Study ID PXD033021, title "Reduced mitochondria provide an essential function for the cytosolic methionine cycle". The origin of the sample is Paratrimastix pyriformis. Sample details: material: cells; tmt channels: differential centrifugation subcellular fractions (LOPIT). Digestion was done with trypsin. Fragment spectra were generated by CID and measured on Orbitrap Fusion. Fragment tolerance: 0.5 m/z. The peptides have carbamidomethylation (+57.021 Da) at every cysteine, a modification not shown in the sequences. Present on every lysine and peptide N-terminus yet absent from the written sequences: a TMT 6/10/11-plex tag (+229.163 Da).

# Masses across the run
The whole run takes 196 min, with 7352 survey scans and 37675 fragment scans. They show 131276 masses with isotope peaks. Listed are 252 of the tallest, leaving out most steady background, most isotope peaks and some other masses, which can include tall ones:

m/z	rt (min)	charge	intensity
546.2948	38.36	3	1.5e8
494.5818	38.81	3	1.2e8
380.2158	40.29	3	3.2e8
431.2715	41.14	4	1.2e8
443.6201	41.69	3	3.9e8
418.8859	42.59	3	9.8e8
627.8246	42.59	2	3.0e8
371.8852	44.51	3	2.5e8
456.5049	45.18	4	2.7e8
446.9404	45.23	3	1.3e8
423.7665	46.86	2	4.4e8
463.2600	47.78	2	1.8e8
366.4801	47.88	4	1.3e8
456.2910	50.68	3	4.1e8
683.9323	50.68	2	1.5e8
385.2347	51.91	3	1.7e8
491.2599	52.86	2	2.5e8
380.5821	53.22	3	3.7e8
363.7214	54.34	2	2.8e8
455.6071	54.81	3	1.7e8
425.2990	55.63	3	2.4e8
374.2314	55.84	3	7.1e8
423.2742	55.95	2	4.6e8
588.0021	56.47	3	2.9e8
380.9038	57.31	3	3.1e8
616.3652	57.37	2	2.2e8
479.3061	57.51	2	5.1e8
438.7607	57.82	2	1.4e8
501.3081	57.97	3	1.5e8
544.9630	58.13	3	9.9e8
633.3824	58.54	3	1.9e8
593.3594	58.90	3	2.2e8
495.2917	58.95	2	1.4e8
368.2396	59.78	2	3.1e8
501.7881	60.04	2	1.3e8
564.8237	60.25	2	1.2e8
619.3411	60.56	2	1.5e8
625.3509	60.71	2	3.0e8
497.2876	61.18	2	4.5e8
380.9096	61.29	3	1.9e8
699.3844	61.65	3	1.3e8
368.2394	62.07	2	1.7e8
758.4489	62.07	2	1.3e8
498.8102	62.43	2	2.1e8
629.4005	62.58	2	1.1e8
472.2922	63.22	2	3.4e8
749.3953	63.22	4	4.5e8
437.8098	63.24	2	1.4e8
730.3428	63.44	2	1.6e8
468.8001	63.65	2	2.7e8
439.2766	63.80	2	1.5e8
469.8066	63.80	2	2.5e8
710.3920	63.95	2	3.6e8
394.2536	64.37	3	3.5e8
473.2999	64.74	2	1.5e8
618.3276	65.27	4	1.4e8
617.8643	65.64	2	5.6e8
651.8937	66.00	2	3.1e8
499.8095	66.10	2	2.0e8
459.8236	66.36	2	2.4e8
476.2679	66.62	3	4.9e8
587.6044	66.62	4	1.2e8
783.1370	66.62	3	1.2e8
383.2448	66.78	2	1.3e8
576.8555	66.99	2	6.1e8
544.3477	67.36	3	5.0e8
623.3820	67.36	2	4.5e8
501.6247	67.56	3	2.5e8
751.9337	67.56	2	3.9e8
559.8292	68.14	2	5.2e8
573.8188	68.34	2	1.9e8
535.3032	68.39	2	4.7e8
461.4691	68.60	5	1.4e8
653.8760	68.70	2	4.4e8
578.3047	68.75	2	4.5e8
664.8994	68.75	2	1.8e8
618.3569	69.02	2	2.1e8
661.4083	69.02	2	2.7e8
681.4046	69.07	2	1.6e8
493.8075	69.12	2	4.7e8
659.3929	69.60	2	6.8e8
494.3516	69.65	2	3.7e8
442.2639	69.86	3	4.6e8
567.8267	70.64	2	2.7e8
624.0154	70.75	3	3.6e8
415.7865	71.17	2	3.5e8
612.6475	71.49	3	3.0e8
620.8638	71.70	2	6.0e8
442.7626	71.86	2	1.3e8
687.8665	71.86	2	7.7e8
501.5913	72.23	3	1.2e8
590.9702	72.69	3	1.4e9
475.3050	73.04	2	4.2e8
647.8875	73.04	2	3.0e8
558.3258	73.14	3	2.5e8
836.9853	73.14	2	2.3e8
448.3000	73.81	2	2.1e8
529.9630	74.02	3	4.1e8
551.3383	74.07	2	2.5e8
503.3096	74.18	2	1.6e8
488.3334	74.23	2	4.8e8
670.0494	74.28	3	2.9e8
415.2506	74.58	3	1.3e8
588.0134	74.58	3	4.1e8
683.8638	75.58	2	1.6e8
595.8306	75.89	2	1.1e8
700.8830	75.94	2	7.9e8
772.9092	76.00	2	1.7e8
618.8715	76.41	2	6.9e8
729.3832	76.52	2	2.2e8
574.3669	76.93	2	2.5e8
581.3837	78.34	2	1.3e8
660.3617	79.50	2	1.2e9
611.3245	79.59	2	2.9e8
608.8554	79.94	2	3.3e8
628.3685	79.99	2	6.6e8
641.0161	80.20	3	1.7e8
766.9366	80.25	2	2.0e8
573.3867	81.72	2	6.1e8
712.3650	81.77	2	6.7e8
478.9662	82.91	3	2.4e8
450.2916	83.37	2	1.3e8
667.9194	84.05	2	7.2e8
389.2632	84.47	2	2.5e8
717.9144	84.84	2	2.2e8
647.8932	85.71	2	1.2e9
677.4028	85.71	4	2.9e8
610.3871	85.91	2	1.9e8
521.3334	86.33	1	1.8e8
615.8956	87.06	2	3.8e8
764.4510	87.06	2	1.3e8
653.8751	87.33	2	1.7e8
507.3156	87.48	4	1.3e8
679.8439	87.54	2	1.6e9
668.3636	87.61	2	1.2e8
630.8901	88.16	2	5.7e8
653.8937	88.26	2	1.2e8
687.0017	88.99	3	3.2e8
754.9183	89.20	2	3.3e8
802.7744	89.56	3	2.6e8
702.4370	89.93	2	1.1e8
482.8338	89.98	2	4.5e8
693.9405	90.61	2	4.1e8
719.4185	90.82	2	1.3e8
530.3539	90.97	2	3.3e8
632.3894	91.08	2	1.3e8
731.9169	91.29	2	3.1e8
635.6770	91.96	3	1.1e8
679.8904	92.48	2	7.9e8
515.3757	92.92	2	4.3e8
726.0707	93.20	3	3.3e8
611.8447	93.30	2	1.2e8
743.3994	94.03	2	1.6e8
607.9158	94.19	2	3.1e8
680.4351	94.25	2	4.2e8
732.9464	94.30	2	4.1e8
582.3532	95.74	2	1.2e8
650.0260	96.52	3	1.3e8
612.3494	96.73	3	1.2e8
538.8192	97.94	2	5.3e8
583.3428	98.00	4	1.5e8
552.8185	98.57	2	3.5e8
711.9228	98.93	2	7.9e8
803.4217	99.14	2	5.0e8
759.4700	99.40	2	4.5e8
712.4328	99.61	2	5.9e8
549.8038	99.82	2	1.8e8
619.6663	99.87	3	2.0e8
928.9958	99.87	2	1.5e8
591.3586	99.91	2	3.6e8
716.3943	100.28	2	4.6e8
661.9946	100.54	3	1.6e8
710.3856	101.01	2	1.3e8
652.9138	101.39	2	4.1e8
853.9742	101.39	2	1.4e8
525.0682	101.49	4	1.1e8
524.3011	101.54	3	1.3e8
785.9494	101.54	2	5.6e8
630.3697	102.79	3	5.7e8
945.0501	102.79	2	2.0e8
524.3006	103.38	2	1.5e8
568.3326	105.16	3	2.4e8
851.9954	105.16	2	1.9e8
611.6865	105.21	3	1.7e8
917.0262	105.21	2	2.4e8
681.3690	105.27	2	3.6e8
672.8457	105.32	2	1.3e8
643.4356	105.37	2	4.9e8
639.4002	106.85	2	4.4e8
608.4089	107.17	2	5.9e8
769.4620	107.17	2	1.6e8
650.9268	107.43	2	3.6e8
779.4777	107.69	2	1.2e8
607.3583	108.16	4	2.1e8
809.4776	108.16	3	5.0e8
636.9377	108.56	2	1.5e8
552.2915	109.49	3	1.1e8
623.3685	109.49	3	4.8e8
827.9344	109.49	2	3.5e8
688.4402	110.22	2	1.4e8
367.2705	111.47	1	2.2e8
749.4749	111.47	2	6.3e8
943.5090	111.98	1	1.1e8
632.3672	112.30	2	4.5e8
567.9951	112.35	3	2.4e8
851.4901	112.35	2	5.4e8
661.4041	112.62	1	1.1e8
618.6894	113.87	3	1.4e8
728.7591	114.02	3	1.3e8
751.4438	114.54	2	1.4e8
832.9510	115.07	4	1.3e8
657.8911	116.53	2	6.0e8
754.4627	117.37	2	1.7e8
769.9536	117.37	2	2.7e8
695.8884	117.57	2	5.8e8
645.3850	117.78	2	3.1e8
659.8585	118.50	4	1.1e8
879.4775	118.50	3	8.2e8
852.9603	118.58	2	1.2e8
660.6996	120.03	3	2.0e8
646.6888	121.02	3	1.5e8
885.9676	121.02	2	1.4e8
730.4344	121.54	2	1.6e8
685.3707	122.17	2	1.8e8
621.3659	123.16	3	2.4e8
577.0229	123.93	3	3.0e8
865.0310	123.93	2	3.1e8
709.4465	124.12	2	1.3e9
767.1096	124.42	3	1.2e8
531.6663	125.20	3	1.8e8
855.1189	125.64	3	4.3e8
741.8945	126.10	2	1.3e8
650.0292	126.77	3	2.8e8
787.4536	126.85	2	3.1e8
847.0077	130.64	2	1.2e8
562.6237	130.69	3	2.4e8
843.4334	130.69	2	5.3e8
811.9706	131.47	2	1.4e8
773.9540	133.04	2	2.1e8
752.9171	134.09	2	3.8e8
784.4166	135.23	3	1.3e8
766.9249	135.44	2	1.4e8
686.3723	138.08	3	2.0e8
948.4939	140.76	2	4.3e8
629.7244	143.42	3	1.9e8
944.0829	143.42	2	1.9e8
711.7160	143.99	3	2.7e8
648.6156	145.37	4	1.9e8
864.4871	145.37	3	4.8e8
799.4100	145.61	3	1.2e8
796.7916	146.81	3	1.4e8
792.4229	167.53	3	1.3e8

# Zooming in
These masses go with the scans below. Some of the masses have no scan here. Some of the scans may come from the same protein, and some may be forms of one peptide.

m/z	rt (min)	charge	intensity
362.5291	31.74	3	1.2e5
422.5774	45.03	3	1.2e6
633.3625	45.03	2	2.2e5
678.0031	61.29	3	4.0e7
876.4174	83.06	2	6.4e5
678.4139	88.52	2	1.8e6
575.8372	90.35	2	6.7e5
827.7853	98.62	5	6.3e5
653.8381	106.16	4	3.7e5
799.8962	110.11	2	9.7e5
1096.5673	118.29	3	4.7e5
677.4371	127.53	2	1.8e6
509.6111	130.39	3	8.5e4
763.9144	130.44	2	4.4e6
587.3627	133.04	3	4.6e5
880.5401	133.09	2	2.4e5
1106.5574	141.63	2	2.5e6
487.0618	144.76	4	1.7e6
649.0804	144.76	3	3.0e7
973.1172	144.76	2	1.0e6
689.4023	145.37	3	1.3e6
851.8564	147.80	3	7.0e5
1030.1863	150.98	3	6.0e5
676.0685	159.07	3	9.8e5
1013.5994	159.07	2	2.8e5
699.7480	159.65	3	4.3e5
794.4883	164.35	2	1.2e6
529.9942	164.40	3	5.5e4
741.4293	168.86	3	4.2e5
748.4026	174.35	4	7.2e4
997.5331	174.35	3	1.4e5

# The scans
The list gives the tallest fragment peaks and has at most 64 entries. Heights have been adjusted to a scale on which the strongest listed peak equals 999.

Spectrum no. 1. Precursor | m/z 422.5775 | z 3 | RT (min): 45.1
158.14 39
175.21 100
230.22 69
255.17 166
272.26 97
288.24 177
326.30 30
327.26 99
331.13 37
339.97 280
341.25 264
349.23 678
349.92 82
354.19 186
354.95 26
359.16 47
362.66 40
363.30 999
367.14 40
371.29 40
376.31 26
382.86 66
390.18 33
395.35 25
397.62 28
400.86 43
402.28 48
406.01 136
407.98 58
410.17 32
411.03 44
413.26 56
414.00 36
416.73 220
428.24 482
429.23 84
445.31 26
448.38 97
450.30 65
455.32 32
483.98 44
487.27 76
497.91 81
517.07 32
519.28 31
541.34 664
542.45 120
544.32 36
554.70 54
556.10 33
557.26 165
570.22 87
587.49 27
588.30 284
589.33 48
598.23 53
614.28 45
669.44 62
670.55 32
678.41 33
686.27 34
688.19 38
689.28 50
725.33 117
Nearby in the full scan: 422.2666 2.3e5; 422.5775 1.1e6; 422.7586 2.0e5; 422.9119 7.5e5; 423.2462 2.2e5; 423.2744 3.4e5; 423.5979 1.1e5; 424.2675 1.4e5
Rank 1: EQTHLGVPR
Certainty: 99%
Also possible: n/a
Fragment matches: y1 at 175.21; y2 at 272.26; y3 at 371.29; y4 at 428.24; y5 at 541.34; y6 at 678.41; y6 2+ at 339.97; y7 2+ at 390.18; b1 at 359.16; b2 at 487.27; b3 at 588.30; b4 at 725.33; b4 2+ at 363.30; b6 2+ at 448.38; b7 2+ at 497.91; y2-NH3 at 255.17; b3-H2O at 570.22; y3-NH3 or b4-H2O 2+ at 354.19; prec-H2O 3+ at 416.73; y4 13C at 429.23; y5 13C at 542.45; b3 13C at 589.33

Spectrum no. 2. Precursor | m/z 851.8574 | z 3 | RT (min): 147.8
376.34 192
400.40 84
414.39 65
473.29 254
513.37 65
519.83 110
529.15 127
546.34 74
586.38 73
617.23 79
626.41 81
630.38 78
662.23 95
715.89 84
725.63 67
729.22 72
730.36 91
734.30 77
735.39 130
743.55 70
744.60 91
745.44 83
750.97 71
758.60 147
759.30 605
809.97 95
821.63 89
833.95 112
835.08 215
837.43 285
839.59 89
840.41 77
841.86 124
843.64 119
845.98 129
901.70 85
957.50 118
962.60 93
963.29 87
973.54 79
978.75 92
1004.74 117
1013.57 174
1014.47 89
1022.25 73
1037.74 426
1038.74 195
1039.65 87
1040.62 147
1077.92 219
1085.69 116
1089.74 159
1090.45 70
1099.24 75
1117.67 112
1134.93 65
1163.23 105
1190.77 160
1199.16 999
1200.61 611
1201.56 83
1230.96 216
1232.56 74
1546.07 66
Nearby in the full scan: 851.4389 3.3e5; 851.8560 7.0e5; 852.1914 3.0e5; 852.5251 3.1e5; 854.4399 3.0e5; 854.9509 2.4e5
Rank 1: GLETLTGALFQRPPLIAAVK
Certainty: 99%
Also possible: n/a
Fragment matches: y1 at 376.34; y3 at 546.34; y6 at 843.64; y8 at 1037.74; y11 2+ at 735.39; y16 2+ at 962.60; y17 2+ at 1013.57; y18 2+ at 1077.92; b2 at 400.40; b4 at 630.38; b5 at 743.55; b7 at 901.70; b9 at 1085.69; b12 2+ at 759.30; b17 2+ at 1004.74; b19 2+ at 1089.74; prec-H2O 3+ at 845.98; y8 13C at 1038.74

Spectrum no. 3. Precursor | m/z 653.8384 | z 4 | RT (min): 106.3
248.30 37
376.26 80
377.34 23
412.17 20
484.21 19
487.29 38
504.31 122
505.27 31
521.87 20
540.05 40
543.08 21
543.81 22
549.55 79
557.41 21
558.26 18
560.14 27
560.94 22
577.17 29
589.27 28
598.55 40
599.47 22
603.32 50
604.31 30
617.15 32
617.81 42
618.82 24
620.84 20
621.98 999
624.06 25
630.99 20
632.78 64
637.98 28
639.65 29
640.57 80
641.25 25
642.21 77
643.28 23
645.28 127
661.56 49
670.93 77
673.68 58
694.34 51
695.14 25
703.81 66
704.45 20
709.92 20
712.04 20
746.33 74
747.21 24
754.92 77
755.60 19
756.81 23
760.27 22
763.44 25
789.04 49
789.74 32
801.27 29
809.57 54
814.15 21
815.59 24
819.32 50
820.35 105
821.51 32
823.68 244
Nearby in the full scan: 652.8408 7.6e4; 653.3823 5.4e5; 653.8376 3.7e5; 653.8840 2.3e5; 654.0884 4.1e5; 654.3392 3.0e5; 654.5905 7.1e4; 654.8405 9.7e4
Rank 1: none found

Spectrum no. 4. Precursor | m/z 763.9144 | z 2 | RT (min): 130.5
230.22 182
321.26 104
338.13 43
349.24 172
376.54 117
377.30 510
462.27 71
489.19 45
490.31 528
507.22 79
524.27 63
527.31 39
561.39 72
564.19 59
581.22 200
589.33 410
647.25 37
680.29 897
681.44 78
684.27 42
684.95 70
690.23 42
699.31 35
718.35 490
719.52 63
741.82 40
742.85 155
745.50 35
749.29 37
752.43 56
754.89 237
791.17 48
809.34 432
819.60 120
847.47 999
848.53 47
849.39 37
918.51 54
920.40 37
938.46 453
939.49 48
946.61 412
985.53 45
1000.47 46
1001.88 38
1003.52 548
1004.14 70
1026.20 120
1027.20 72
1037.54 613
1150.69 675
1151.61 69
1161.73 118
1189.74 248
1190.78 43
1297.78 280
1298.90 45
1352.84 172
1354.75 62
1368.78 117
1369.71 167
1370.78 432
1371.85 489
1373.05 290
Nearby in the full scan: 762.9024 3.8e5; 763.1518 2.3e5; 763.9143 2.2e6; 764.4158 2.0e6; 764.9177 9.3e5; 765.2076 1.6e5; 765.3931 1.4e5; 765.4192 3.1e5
Rank 1: FLVEEVGWYR
Certainty: 99%
Also possible: n/a
Fragment matches: y2 at 338.13; y3 at 524.27; y4 at 581.22; y5 at 680.29; y6 at 809.34; y7 at 938.46; y8 at 1037.54; y9 at 1150.69; b1 at 377.30; b2 at 490.31; b3 at 589.33; b4 at 718.35; b5 at 847.47; b6 at 946.61; b7 at 1003.52; b8 at 1189.74; b9 at 1352.84; y2-NH3 at 321.26; y3-NH3 at 507.22; y4-NH3 at 564.19; y7-H2O at 920.40; b7-H2O at 985.53; a1 at 349.24; a2 at 462.27; a3 at 561.39; a6 at 918.51; a8 at 1161.73; prec-H2O 2+ at 754.89; y5 13C at 681.44; b4 13C at 719.52; b5 13C at 848.53; y7 13C at 939.49; y9 13C at 1151.61; b8 13C at 1190.78

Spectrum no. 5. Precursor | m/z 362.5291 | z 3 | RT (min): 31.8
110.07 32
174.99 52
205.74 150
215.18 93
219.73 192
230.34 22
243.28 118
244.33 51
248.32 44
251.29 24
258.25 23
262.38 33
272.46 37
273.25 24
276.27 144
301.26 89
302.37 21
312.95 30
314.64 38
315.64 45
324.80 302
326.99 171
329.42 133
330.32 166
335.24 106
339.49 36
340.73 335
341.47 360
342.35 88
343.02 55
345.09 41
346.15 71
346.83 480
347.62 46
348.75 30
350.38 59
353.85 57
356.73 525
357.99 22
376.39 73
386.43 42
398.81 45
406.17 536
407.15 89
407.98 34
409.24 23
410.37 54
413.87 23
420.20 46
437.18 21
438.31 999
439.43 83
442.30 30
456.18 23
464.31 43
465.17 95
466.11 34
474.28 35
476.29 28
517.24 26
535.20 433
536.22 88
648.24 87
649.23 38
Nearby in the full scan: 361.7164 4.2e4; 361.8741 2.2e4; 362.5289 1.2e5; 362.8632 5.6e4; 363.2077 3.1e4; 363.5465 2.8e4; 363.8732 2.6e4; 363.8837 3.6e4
Rank 1: AHLEACR
Certainty: 99%
Also possible: n/a
Fragment matches: y2 at 335.24; y3 at 406.17; y4 at 535.20; y5 at 648.24; y5 2+ at 324.80; b1 at 301.26; b2 at 438.31; b2 2+ at 219.73; b3 2+ at 276.27; b4 2+ at 340.73; prec-H2O 3+ at 356.73; imm(H) at 110.07; y3 13C at 407.15; b2 13C at 439.43; y4 13C at 536.22; y5 13C at 649.23

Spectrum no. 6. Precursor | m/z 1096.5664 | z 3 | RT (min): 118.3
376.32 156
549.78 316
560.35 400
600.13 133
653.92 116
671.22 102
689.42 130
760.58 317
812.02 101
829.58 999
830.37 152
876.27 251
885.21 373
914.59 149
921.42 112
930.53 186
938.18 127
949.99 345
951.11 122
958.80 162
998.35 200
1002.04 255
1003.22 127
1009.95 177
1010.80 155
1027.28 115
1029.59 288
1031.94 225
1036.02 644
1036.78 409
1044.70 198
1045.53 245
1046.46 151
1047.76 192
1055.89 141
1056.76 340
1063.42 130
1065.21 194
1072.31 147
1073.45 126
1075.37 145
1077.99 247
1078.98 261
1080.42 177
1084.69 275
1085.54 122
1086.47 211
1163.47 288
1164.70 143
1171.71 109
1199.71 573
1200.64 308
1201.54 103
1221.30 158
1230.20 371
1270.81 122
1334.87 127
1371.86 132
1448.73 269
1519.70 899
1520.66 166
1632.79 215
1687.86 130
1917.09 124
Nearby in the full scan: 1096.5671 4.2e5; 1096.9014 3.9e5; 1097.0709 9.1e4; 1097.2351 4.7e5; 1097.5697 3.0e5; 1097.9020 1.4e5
Rank 1: EW(kyn)TSGYVDYNAPAGTATATPATPATALK
Certainty: 50%
Also possible: other [50%]
Fragment matches: y1 at 376.32; y3 at 560.35; y6 at 829.58; y7 at 930.53; y10 at 1199.71; y11 at 1270.81; y12 at 1371.86; y17 2+ at 885.21; b7 at 1056.76; b8 at 1171.71; b10 at 1448.73; b11 at 1519.70; b11 2+ at 760.58; b13 at 1687.86; b16 at 1917.09; b17 2+ at 1009.95; b22 2+ at 1230.20; y17-H2O 2+ at 876.27; b15-H2O 2+ at 914.59; b16-H2O 2+ at 949.99; b18-H2O 2+ at 1036.02; b19-H2O 2+ at 1086.47; b22-H2O 2+ at 1221.30; y10 13C at 1200.64; b11 13C at 1520.66

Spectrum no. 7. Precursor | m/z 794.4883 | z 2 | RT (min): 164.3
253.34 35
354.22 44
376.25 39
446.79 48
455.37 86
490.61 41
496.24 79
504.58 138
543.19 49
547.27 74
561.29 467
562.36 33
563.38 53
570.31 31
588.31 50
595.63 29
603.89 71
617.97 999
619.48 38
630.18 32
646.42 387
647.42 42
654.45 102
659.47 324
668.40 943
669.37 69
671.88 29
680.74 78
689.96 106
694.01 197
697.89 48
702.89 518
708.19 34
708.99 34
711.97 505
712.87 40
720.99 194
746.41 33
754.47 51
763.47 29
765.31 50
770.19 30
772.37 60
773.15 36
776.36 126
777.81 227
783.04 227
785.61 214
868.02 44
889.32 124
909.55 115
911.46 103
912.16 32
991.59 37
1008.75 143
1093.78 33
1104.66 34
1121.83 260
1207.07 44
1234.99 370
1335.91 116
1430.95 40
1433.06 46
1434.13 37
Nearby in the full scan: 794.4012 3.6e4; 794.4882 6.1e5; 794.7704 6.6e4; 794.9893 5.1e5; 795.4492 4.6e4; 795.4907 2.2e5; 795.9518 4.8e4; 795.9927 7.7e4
Rank 1: AIRPLEVLLTSF
Certainty: 99%
Also possible: n/a
Fragment matches: y2 at 253.34; y3 at 354.22; b6 at 909.55; b6 2+ at 455.37; b7 at 1008.75; b8 at 1121.83; b9 at 1234.99; b9 2+ at 617.97; b10 at 1335.91; b10 2+ at 668.40; b11 2+ at 711.97; y5-NH3 at 563.38; b5-NH3 at 763.47; a8 at 1093.78; prec-H2O 2+ at 785.61

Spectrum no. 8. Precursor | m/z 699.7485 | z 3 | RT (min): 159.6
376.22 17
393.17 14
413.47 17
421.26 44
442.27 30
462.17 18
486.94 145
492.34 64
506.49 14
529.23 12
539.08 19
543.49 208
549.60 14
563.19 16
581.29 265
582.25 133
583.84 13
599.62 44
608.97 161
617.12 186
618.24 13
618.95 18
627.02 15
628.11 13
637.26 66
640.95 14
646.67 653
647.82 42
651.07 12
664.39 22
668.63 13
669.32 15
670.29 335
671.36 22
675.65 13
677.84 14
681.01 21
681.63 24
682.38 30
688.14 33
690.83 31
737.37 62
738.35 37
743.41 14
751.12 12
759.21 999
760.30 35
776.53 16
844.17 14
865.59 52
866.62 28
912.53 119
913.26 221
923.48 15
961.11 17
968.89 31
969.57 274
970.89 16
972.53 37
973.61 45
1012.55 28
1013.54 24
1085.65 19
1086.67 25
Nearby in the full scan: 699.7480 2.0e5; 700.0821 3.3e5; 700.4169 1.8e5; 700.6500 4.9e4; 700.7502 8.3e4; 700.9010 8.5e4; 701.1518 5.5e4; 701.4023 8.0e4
Rank 1: GLETLTGALFQRPPLIAA
Certainty: 99%
Also possible: n/a
Fragment matches: y6 at 581.29; y7 at 737.37; y8 at 865.59; y9 at 1012.55; b8 at 972.53; b8 2+ at 486.94; b9 2+ at 543.49; b10 2+ at 617.12; b11 2+ at 681.01; b12 2+ at 759.21; b15 2+ at 912.53; b16 2+ at 969.57; y6 13C at 582.25; y7 13C at 738.35; y8 13C at 866.62

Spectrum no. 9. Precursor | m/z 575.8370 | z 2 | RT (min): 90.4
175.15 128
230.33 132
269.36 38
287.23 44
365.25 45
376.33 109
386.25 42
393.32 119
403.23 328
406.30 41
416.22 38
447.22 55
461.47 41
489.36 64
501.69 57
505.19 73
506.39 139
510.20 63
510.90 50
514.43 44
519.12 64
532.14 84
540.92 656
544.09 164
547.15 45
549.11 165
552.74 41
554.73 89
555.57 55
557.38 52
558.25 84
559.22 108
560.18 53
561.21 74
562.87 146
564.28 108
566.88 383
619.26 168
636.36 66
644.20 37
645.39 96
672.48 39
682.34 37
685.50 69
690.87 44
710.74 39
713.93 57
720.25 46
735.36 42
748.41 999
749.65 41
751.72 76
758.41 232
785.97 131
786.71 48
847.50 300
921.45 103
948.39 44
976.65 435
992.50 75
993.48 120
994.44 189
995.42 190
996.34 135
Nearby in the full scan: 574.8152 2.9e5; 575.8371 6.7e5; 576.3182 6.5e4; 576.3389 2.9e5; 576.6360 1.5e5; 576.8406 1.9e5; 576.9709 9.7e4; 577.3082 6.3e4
Rank 1: YLLEVER
Certainty: 99%
Also possible: n/a
Fragment matches: y1 at 175.15; y3 at 403.23; y4 at 532.14; y5 at 645.39; y6 at 758.41; b1 at 393.32; b2 at 506.39; b3 at 619.26; b4 at 748.41; b5 at 847.50; b6 at 976.65; y2-NH3 at 287.23; y3-NH3 at 386.25; a1 at 365.25; prec-H2O 2+ at 566.88

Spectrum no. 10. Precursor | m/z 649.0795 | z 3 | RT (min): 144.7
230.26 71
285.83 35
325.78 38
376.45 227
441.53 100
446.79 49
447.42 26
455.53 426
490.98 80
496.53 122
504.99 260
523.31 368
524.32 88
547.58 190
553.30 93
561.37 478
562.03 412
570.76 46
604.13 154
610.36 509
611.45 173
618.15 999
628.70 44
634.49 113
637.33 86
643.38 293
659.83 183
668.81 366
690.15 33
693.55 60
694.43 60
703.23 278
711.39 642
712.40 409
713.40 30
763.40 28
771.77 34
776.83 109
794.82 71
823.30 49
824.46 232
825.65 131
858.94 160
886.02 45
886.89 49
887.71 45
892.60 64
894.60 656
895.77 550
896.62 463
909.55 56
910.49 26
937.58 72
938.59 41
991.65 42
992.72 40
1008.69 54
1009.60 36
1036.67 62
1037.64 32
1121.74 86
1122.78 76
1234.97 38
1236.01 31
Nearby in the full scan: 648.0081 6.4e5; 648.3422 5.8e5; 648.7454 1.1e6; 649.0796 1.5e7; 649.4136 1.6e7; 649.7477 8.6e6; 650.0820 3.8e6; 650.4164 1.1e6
Against scan 7, this peptide measures about 357.25 Da heavier. The peaks in common include scan 7's b6, b6 2+, b7, b8, b9 2+ and b10 2+. Shifted by that mass: that scan's y2 to 610.36 (y3 here), y3 to 711.39 (y4 here).
Rank 1: AIRPLEVLLTSFK
Certainty: 99%
Also possible: n/a
Fragment matches: y2 at 523.31; y3 at 610.36; y4 at 711.39; y5 at 824.46; y6 at 937.58; y7 at 1036.67; b3 2+ at 285.83; b6 at 909.55; b6 2+ at 455.53; b7 at 1008.69; b7 2+ at 504.99; b8 at 1121.74; b8 2+ at 561.37; b9 2+ at 618.15; b10 2+ at 668.81; b3-NH3 at 553.30; b5-NH3 at 763.40; b10-H2O 2+ or b10-NH3 2+ at 659.83; b11-H2O 2+ or b11-NH3 2+ at 703.23; prec-H2O 3+ at 643.38; y2 13C at 524.32; y3 13C at 611.45; y5 13C at 825.65; b6 13C at 910.49; y6 13C at 938.59; b7 13C at 1009.60; y7 13C at 1037.64; b8 13C at 1122.78

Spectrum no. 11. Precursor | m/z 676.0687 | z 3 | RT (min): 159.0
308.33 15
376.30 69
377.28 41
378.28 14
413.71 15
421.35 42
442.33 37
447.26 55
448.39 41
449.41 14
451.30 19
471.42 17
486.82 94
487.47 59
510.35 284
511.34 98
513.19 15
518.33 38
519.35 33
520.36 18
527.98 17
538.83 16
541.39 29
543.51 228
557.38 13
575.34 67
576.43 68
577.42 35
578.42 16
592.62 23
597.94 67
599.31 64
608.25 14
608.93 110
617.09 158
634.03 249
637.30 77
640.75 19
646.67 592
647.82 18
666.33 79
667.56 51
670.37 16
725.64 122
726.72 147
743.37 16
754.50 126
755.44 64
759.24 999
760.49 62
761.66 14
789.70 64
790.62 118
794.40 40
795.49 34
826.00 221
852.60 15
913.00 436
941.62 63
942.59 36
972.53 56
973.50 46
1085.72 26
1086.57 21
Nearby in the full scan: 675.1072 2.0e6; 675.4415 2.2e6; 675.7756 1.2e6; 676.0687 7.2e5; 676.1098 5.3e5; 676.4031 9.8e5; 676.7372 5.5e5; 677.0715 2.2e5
Compared with scan 8, the neutral mass is about 71.04 Da lighter. Recurring here: scan 8's b8, b8 2+, b9 2+, b10 2+, b12 2+ and b15 2+. Shifted by that mass: scan 8's y6 to 510.35 (y5 here), y7 to 666.33 (y6 here), y8 to 794.40 (y7 here), y9 to 941.62 (y8 here).
Rank 1: GLETLTGALFQRPPLIA
Certainty: 99%
Also possible: n/a
Fragment matches: y5 at 510.35; y6 at 666.33; y7 at 794.40; y8 at 941.62; b8 at 972.53; b8 2+ at 486.82; b9 at 1085.72; b9 2+ at 543.51; b10 2+ at 617.09; b12 2+ at 759.24; b15 2+ at 913.00; b5-H2O at 725.64; y8 13C at 942.59; b9 13C at 1086.57

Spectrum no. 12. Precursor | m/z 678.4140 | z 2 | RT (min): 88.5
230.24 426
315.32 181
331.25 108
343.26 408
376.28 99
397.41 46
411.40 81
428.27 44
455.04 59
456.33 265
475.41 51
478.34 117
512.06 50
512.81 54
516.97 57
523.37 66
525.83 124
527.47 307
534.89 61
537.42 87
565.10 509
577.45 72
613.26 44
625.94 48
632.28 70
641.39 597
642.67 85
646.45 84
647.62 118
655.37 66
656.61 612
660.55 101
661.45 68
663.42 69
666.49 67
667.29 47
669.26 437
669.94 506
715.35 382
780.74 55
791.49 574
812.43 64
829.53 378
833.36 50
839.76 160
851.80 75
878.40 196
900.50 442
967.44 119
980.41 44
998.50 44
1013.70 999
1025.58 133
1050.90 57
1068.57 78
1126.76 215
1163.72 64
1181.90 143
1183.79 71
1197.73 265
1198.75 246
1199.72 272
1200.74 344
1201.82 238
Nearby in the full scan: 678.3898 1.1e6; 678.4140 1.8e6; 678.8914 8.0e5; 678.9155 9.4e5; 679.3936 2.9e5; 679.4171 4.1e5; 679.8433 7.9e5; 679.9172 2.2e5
Rank 1: ILANPTQTLR
Certainty: 99%
Also possible: n/a
Fragment matches: y6 at 715.35; y7 at 829.53; y8 at 900.50; y9 at 1013.70; b1 at 343.26; b2 at 456.33; b3 at 527.47; b4 at 641.39; b6 at 839.76; b7 at 967.44; b8 at 1068.57; b9 at 1181.90; y7-NH3 at 812.43; b9-H2O at 1163.72; a1 at 315.32; a2 at 428.27; prec-H2O 2+ at 669.26

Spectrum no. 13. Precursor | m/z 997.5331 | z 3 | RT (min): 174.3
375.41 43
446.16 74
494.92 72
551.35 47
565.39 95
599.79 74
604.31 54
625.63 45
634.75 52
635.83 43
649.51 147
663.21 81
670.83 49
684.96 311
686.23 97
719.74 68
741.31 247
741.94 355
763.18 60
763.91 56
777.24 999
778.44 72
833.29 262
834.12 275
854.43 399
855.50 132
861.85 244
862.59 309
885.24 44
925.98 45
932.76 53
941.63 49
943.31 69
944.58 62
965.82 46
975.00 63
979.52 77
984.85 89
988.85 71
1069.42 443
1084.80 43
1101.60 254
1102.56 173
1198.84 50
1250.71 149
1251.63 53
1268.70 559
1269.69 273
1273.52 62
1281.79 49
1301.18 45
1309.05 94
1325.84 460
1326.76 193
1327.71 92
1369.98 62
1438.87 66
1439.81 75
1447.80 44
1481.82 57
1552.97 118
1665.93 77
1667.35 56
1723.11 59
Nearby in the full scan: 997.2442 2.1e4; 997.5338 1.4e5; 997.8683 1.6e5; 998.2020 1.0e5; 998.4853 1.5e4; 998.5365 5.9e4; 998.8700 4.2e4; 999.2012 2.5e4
Rank 1: FLLCPGALPVALALGPDDSPPDVAAER
Certainty: 99%
Also possible: n/a
Fragment matches: y3 at 375.41; y4 at 446.16; y8 at 854.43; y9 at 941.63; y12 at 1268.70; y12 2+ at 634.75; y13 at 1325.84; y13 2+ at 663.21; y14 at 1438.87; b8 at 1101.60; b9 at 1198.84; b10 2+ at 649.51; b11 2+ at 684.96; b12 at 1481.82; b13 at 1552.97; b13 2+ at 777.24; b14 at 1665.93; b14 2+ at 833.29; b15 at 1723.11; b15 2+ at 861.85; b19 2+ at 1069.42; b23 2+ at 1273.52; b24 2+ at 1309.05; y12-H2O at 1250.71; y8 13C at 855.50; b8 13C at 1102.56; y12 13C at 1269.69; y13 13C at 1326.76

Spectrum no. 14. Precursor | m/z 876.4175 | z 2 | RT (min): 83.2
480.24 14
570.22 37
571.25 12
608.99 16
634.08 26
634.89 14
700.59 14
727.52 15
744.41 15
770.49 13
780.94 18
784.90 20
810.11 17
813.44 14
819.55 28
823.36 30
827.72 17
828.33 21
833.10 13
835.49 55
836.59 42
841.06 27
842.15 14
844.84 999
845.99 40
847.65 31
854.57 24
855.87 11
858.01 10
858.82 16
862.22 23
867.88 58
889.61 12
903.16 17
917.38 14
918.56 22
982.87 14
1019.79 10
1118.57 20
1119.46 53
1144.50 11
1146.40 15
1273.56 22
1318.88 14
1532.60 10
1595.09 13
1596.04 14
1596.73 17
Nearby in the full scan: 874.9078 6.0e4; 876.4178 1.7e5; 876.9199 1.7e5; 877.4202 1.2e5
Rank 1: GM(ox)AEPWPEEAAYR
Certainty: 90%
Also possible: n/a
Fragment matches: y7 at 835.49; b4 at 634.08

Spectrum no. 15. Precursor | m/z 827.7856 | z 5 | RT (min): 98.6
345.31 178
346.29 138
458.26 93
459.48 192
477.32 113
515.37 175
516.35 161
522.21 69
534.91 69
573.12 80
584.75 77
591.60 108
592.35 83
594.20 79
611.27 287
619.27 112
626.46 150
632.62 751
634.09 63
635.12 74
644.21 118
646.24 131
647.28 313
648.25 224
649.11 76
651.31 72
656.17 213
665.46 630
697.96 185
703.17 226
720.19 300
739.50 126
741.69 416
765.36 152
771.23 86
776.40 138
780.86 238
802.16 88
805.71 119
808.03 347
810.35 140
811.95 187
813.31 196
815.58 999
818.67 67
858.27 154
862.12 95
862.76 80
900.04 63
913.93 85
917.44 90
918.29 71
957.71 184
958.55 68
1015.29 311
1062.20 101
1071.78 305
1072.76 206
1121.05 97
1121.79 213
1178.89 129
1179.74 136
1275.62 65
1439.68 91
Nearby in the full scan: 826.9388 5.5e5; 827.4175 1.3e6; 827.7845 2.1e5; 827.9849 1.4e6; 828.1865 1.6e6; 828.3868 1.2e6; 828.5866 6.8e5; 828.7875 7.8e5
Rank 1: SGAQNEHDNLVTM(ox)HDVLDAQYLYDNEHEEAYLR
Certainty: 99%
Also possible: n/a
Fragment matches: y4 at 522.21; y5 at 651.31; y7 at 917.44; y7 2+ at 459.48; y10 at 1275.62; y11 2+ at 720.19; y12 2+ at 776.40; y15 2+ at 957.71; y16 2+ at 1015.29; y17 2+ at 1071.78; y18 2+ at 1121.05; y19 2+ at 1178.89; b4 at 573.12; b7 2+ at 477.32; b8 2+ at 534.91; b11 2+ at 697.96; b16 3+ at 665.46; b17 3+ at 703.17; b18 3+ at 741.69; b19 3+ at 765.36; b20 3+ at 808.03; b22 3+ at 900.04

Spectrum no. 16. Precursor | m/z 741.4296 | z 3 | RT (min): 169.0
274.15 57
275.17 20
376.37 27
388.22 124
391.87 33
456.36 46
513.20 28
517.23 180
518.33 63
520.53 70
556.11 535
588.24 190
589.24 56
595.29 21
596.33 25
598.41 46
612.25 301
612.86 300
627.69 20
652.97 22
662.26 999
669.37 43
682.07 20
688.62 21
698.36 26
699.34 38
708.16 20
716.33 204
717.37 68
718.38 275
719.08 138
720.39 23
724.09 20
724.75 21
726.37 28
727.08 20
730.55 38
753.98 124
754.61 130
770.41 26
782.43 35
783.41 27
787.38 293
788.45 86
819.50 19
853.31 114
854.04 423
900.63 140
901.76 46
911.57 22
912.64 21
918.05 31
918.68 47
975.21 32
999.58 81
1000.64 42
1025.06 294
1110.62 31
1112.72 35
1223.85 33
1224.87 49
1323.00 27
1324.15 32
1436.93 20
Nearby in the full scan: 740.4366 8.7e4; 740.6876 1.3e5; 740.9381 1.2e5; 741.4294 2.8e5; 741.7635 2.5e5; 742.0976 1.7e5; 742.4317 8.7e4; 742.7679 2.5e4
Rank 1: SPLAALEQAIVLAQAENVR
Certainty: 99%
Also possible: n/a
Fragment matches: y2 at 274.15; y3 at 388.22; y4 at 517.23; y5 at 588.24; y6 at 716.33; y7 at 787.38; y8 at 900.63; y9 at 999.58; y10 at 1112.72; b4 at 598.41; b5 at 669.37; b6 at 782.43; b7 at 911.57; b9 at 1110.62; b9 2+ at 556.11; b10 2+ at 612.25; b11 2+ at 662.26; b12 2+ at 718.38; b13 2+ at 753.98; b15 2+ at 853.31; b16 2+ at 918.05; b17 2+ at 975.21; b18 2+ at 1025.06; y6-H2O at 698.36; y6-NH3 at 699.34; y7-NH3 at 770.41; b11-H2O 2+ at 652.97; y4 13C at 518.33; y5 13C at 589.24; y6 13C at 717.37; y7 13C at 788.45; y8 13C at 901.76; y9 13C at 1000.64

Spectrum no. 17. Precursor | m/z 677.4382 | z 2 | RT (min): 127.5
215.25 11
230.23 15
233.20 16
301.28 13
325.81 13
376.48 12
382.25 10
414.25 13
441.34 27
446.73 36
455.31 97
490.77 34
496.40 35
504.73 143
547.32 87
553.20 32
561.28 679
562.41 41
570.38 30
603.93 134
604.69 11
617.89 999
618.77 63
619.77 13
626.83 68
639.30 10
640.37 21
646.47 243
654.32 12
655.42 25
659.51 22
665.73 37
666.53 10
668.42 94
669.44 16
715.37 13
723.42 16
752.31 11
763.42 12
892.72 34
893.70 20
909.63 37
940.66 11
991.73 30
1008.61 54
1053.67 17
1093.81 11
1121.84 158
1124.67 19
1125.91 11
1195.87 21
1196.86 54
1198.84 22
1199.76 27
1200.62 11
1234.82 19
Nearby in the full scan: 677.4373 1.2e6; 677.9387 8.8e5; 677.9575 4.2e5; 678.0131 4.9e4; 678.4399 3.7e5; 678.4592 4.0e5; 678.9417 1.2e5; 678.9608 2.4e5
Against scan 7, this peptide measures about 234.10 Da lighter. Shared peaks include that scan's b6, b6 2+, b7, b8 and b9 2+.
Rank 1: AIRPLEVLLT
Certainty: 99%
Also possible: n/a
Fragment matches: b3 at 570.38; b6 at 909.63; b6 2+ at 455.31; b7 at 1008.61; b7 2+ at 504.73; b8 at 1121.84; b8 2+ at 561.28; b9 2+ at 617.89; b3-NH3 at 553.20; b6-NH3 at 892.72; b7-NH3 at 991.73; prec-H2O 2+ at 668.42; b6-NH3 13C at 893.70

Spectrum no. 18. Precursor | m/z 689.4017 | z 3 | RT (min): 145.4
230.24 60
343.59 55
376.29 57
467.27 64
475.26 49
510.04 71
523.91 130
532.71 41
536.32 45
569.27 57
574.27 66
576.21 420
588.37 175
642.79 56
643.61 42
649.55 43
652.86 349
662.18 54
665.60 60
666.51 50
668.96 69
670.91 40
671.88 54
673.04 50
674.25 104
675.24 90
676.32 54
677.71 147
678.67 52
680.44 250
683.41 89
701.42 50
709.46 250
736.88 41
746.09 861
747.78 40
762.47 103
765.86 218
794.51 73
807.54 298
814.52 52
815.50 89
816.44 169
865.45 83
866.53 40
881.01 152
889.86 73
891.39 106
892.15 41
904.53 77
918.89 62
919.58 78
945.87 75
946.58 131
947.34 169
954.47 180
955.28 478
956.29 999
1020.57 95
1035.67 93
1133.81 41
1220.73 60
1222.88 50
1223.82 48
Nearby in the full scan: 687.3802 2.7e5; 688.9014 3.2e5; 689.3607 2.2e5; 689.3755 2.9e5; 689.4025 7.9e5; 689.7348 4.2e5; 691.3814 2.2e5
Rank 1: GSSDKIEEILTFLR
Certainty: 99%
Also possible: n/a
Fragment matches: y4 at 536.32; y5 at 649.55; y6 at 762.47; y7 at 891.39; y8 at 1020.57; y9 at 1133.81; y10 2+ at 746.09; b4 at 576.21; b5 2+ at 467.27; b6 2+ at 523.91; b7 2+ at 588.37; b8 2+ at 652.86; b9 2+ at 709.46; b10 2+ at 765.86; b11 2+ at 816.44; b13 2+ at 946.58; b11-H2O 2+ at 807.54; b12-H2O 2+ at 881.01; prec-H2O 3+ at 683.41

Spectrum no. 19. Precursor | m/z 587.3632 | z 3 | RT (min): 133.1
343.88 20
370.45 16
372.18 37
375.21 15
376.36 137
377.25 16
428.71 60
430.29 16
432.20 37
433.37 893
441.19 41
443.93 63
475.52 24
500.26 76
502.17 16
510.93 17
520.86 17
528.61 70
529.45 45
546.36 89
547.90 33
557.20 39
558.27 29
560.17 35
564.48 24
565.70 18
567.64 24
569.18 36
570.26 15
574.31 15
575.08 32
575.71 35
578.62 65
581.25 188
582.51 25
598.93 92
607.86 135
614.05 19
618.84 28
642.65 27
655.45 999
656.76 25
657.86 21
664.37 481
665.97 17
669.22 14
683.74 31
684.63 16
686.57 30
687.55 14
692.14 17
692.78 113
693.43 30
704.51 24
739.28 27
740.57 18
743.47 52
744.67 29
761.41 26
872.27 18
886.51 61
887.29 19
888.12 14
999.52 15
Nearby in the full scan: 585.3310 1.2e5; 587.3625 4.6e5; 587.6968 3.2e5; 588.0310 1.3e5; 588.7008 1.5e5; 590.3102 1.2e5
Rank 1: EAVPLFIGGTLGK
Certainty: 99%
Also possible: n/a
Fragment matches: y1 at 376.36; y2 at 433.37; y3 at 546.36; y5 at 704.51; y6 at 761.41; b6 at 886.51; b6 2+ at 443.93; b11 2+ at 664.37; y5-H2O at 686.57; b10-H2O 2+ at 598.93; b11-H2O 2+ at 655.45; y12-H2O 2+ or b12 2+ at 692.78; y1 13C at 377.25; y5-H2O 13C at 687.55

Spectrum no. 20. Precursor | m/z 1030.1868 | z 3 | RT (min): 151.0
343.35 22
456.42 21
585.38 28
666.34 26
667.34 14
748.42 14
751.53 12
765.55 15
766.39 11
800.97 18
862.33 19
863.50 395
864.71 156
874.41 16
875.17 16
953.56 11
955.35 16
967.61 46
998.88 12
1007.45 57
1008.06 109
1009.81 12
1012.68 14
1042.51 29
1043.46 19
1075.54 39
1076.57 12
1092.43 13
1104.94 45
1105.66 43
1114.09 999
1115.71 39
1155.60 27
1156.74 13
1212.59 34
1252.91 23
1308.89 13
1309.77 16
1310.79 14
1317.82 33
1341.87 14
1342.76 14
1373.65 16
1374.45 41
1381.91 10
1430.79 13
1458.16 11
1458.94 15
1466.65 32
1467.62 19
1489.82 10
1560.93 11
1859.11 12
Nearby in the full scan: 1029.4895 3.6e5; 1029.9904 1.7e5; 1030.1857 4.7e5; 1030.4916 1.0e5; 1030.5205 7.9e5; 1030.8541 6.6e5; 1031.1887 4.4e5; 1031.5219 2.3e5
Rank 1: LIEYDPDRNLAAFWISCEAGTYVR
Certainty: 99%
Also possible: n/a
Fragment matches: y6 at 666.34; y9 at 1042.51; y10 at 1155.60; y17 2+ at 1007.45; y21 2+ at 1252.91; b1 at 343.35; b2 at 456.42; b3 at 585.38; b5 at 863.50; b7 at 1075.54; b14 2+ at 967.61; b18 2+ at 1212.59; y6 13C at 667.34; y9 13C at 1043.46; b7 13C at 1076.57; y10 13C at 1156.74

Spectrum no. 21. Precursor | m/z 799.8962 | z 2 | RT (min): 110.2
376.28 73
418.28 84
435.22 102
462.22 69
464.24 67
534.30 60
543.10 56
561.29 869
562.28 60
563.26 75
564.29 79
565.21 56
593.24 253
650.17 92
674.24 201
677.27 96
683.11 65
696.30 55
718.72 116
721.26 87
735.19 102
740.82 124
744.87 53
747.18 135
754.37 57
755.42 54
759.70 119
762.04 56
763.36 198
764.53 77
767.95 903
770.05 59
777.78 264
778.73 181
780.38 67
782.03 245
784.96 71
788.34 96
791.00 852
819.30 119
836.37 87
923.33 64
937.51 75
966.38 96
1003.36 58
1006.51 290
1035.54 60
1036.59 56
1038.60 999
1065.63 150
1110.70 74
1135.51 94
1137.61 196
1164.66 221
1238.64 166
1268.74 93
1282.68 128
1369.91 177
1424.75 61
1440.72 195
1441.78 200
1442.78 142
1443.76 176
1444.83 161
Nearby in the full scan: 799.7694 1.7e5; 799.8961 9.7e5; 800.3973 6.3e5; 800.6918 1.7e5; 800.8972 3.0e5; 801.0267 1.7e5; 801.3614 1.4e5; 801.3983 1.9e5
Rank 1: SFEGICDVTWR
Certainty: 99%
Also possible: n/a
Fragment matches: y3 at 462.22; y4 at 561.29; y6 at 836.37; y8 at 1006.51; y9 at 1135.51; y10 at 1282.68; b2 at 464.24; b3 at 593.24; b4 at 650.17; b5 at 763.36; b6 at 923.33; b7 at 1038.60; b8 at 1137.61; b9 at 1238.64; b10 at 1424.75; y6-NH3 at 819.30; prec-H2O 2+ at 791.00; y4 13C at 562.28; b5 13C at 764.53

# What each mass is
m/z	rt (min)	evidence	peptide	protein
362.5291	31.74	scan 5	AHLEACR	Peptide-N-asparagine amidase (A0ABQ8UPM8)
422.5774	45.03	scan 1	EQTHLGVPR	Centromere/microtubule-binding protein cbf5 (A0ABQ8UN45)
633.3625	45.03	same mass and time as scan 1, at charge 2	EQTHLGVPR	Centromere/microtubule-binding protein cbf5 (A0ABQ8UN45)
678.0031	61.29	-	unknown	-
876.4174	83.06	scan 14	GM(ox)AEPWPEEAAYR	Peptide-N-asparagine amidase (A0ABQ8UPM8)
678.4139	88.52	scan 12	ILANPTQTLR	Tetratricopeptide repeat protein 27 (A0ABQ8UQM0)
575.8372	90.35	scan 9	YLLEVER	RNA polymerase II-associated protein 1 (A0ABQ8UR95)
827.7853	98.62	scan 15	SGAQNEHDNLVTM(ox)HDVLDAQYLYDNEHEEAYLR	Centromere/microtubule-binding protein cbf5 (A0ABQ8UN45)
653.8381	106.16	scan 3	unknown	-
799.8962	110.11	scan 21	SFEGICDVTWR	Peptide-N-asparagine amidase (A0ABQ8UPM8)
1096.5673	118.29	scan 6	EW(kyn)TSGYVDYNAPAGTATATPATPATALK (only a guess)	Centromere/microtubule-binding protein cbf5 (A0ABQ8UN45), if the peptide is right
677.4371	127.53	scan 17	AIRPLEVLLT	Centromere/microtubule-binding protein cbf5 (A0ABQ8UN45)
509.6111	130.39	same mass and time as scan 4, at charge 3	FLVEEVGWYR	YjjI family glycine radical enzyme (A0ABQ8UL40)
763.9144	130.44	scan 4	FLVEEVGWYR	YjjI family glycine radical enzyme (A0ABQ8UL40)
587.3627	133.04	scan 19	EAVPLFIGGTLGK	Tetratricopeptide repeat protein 27 (A0ABQ8UQM0)
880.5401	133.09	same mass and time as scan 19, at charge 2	EAVPLFIGGTLGK	Tetratricopeptide repeat protein 27 (A0ABQ8UQM0)
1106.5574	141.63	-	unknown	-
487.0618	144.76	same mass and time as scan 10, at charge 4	AIRPLEVLLTSFK	Centromere/microtubule-binding protein cbf5 (A0ABQ8UN45)
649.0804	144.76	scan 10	AIRPLEVLLTSFK	Centromere/microtubule-binding protein cbf5 (A0ABQ8UN45)
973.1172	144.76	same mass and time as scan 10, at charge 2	AIRPLEVLLTSFK	Centromere/microtubule-binding protein cbf5 (A0ABQ8UN45)
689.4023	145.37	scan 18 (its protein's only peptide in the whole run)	GSSDKIEEILTFLR	Acylphosphatase-like domain-containing protein (A0ABQ8UPJ6) (rests on one peptide)
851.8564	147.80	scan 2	GLETLTGALFQRPPLIAAVK	Centromere/microtubule-binding protein cbf5 (A0ABQ8UN45)
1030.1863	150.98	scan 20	LIEYDPDRNLAAFWISCEAGTYVR	Centromere/microtubule-binding protein cbf5 (A0ABQ8UN45)
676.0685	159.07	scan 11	GLETLTGALFQRPPLIA	Centromere/microtubule-binding protein cbf5 (A0ABQ8UN45)
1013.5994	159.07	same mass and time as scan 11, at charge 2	GLETLTGALFQRPPLIA	Centromere/microtubule-binding protein cbf5 (A0ABQ8UN45)
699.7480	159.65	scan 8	GLETLTGALFQRPPLIAA	Centromere/microtubule-binding protein cbf5 (A0ABQ8UN45)
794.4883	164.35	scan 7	AIRPLEVLLTSF	Centromere/microtubule-binding protein cbf5 (A0ABQ8UN45)
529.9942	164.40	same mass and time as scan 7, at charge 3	AIRPLEVLLTSF	Centromere/microtubule-binding protein cbf5 (A0ABQ8UN45)
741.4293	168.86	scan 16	SPLAALEQAIVLAQAENVR	Tetratricopeptide repeat protein 27 (A0ABQ8UQM0)
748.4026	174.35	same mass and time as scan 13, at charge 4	FLLCPGALPVALALGPDDSPPDVAAER	RNA polymerase II-associated protein 1 (A0ABQ8UR95)
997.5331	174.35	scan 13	FLLCPGALPVALALGPDDSPPDVAAER	RNA polymerase II-associated protein 1 (A0ABQ8UR95)

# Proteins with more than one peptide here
- Scans 1, 2, 7, 8, 10, 11, 15, 17 and 20: 9 peptides of Centromere/microtubule-binding protein cbf5 (PAPYR_3224, A0ABQ8UN45). These scans cover residues 150-169, 182-205, 229-261, 263-275 and 678-686 of its 849 residues. Scan 6 may belong here too.
- Scans 5, 14 and 21: 3 peptides of Peptide-N-asparagine amidase (PAPYR_2577, A0ABQ8UPM8). These scans cover residues 111-117, 295-307 and 413-423 of its 507 residues.
- Scans 9 and 13: 2 peptides of RNA polymerase II-associated protein 1 (PAPYR_1749, A0ABQ8UR95). These scans cover residues 437-443 and 557-583 of its 1419 residues.
- Scans 12, 16 and 19: 3 peptides of Tetratricopeptide repeat protein 27 (PAPYR_2013, A0ABQ8UQM0). These scans cover residues 67-79, 191-200 and 372-390 of its 876 residues.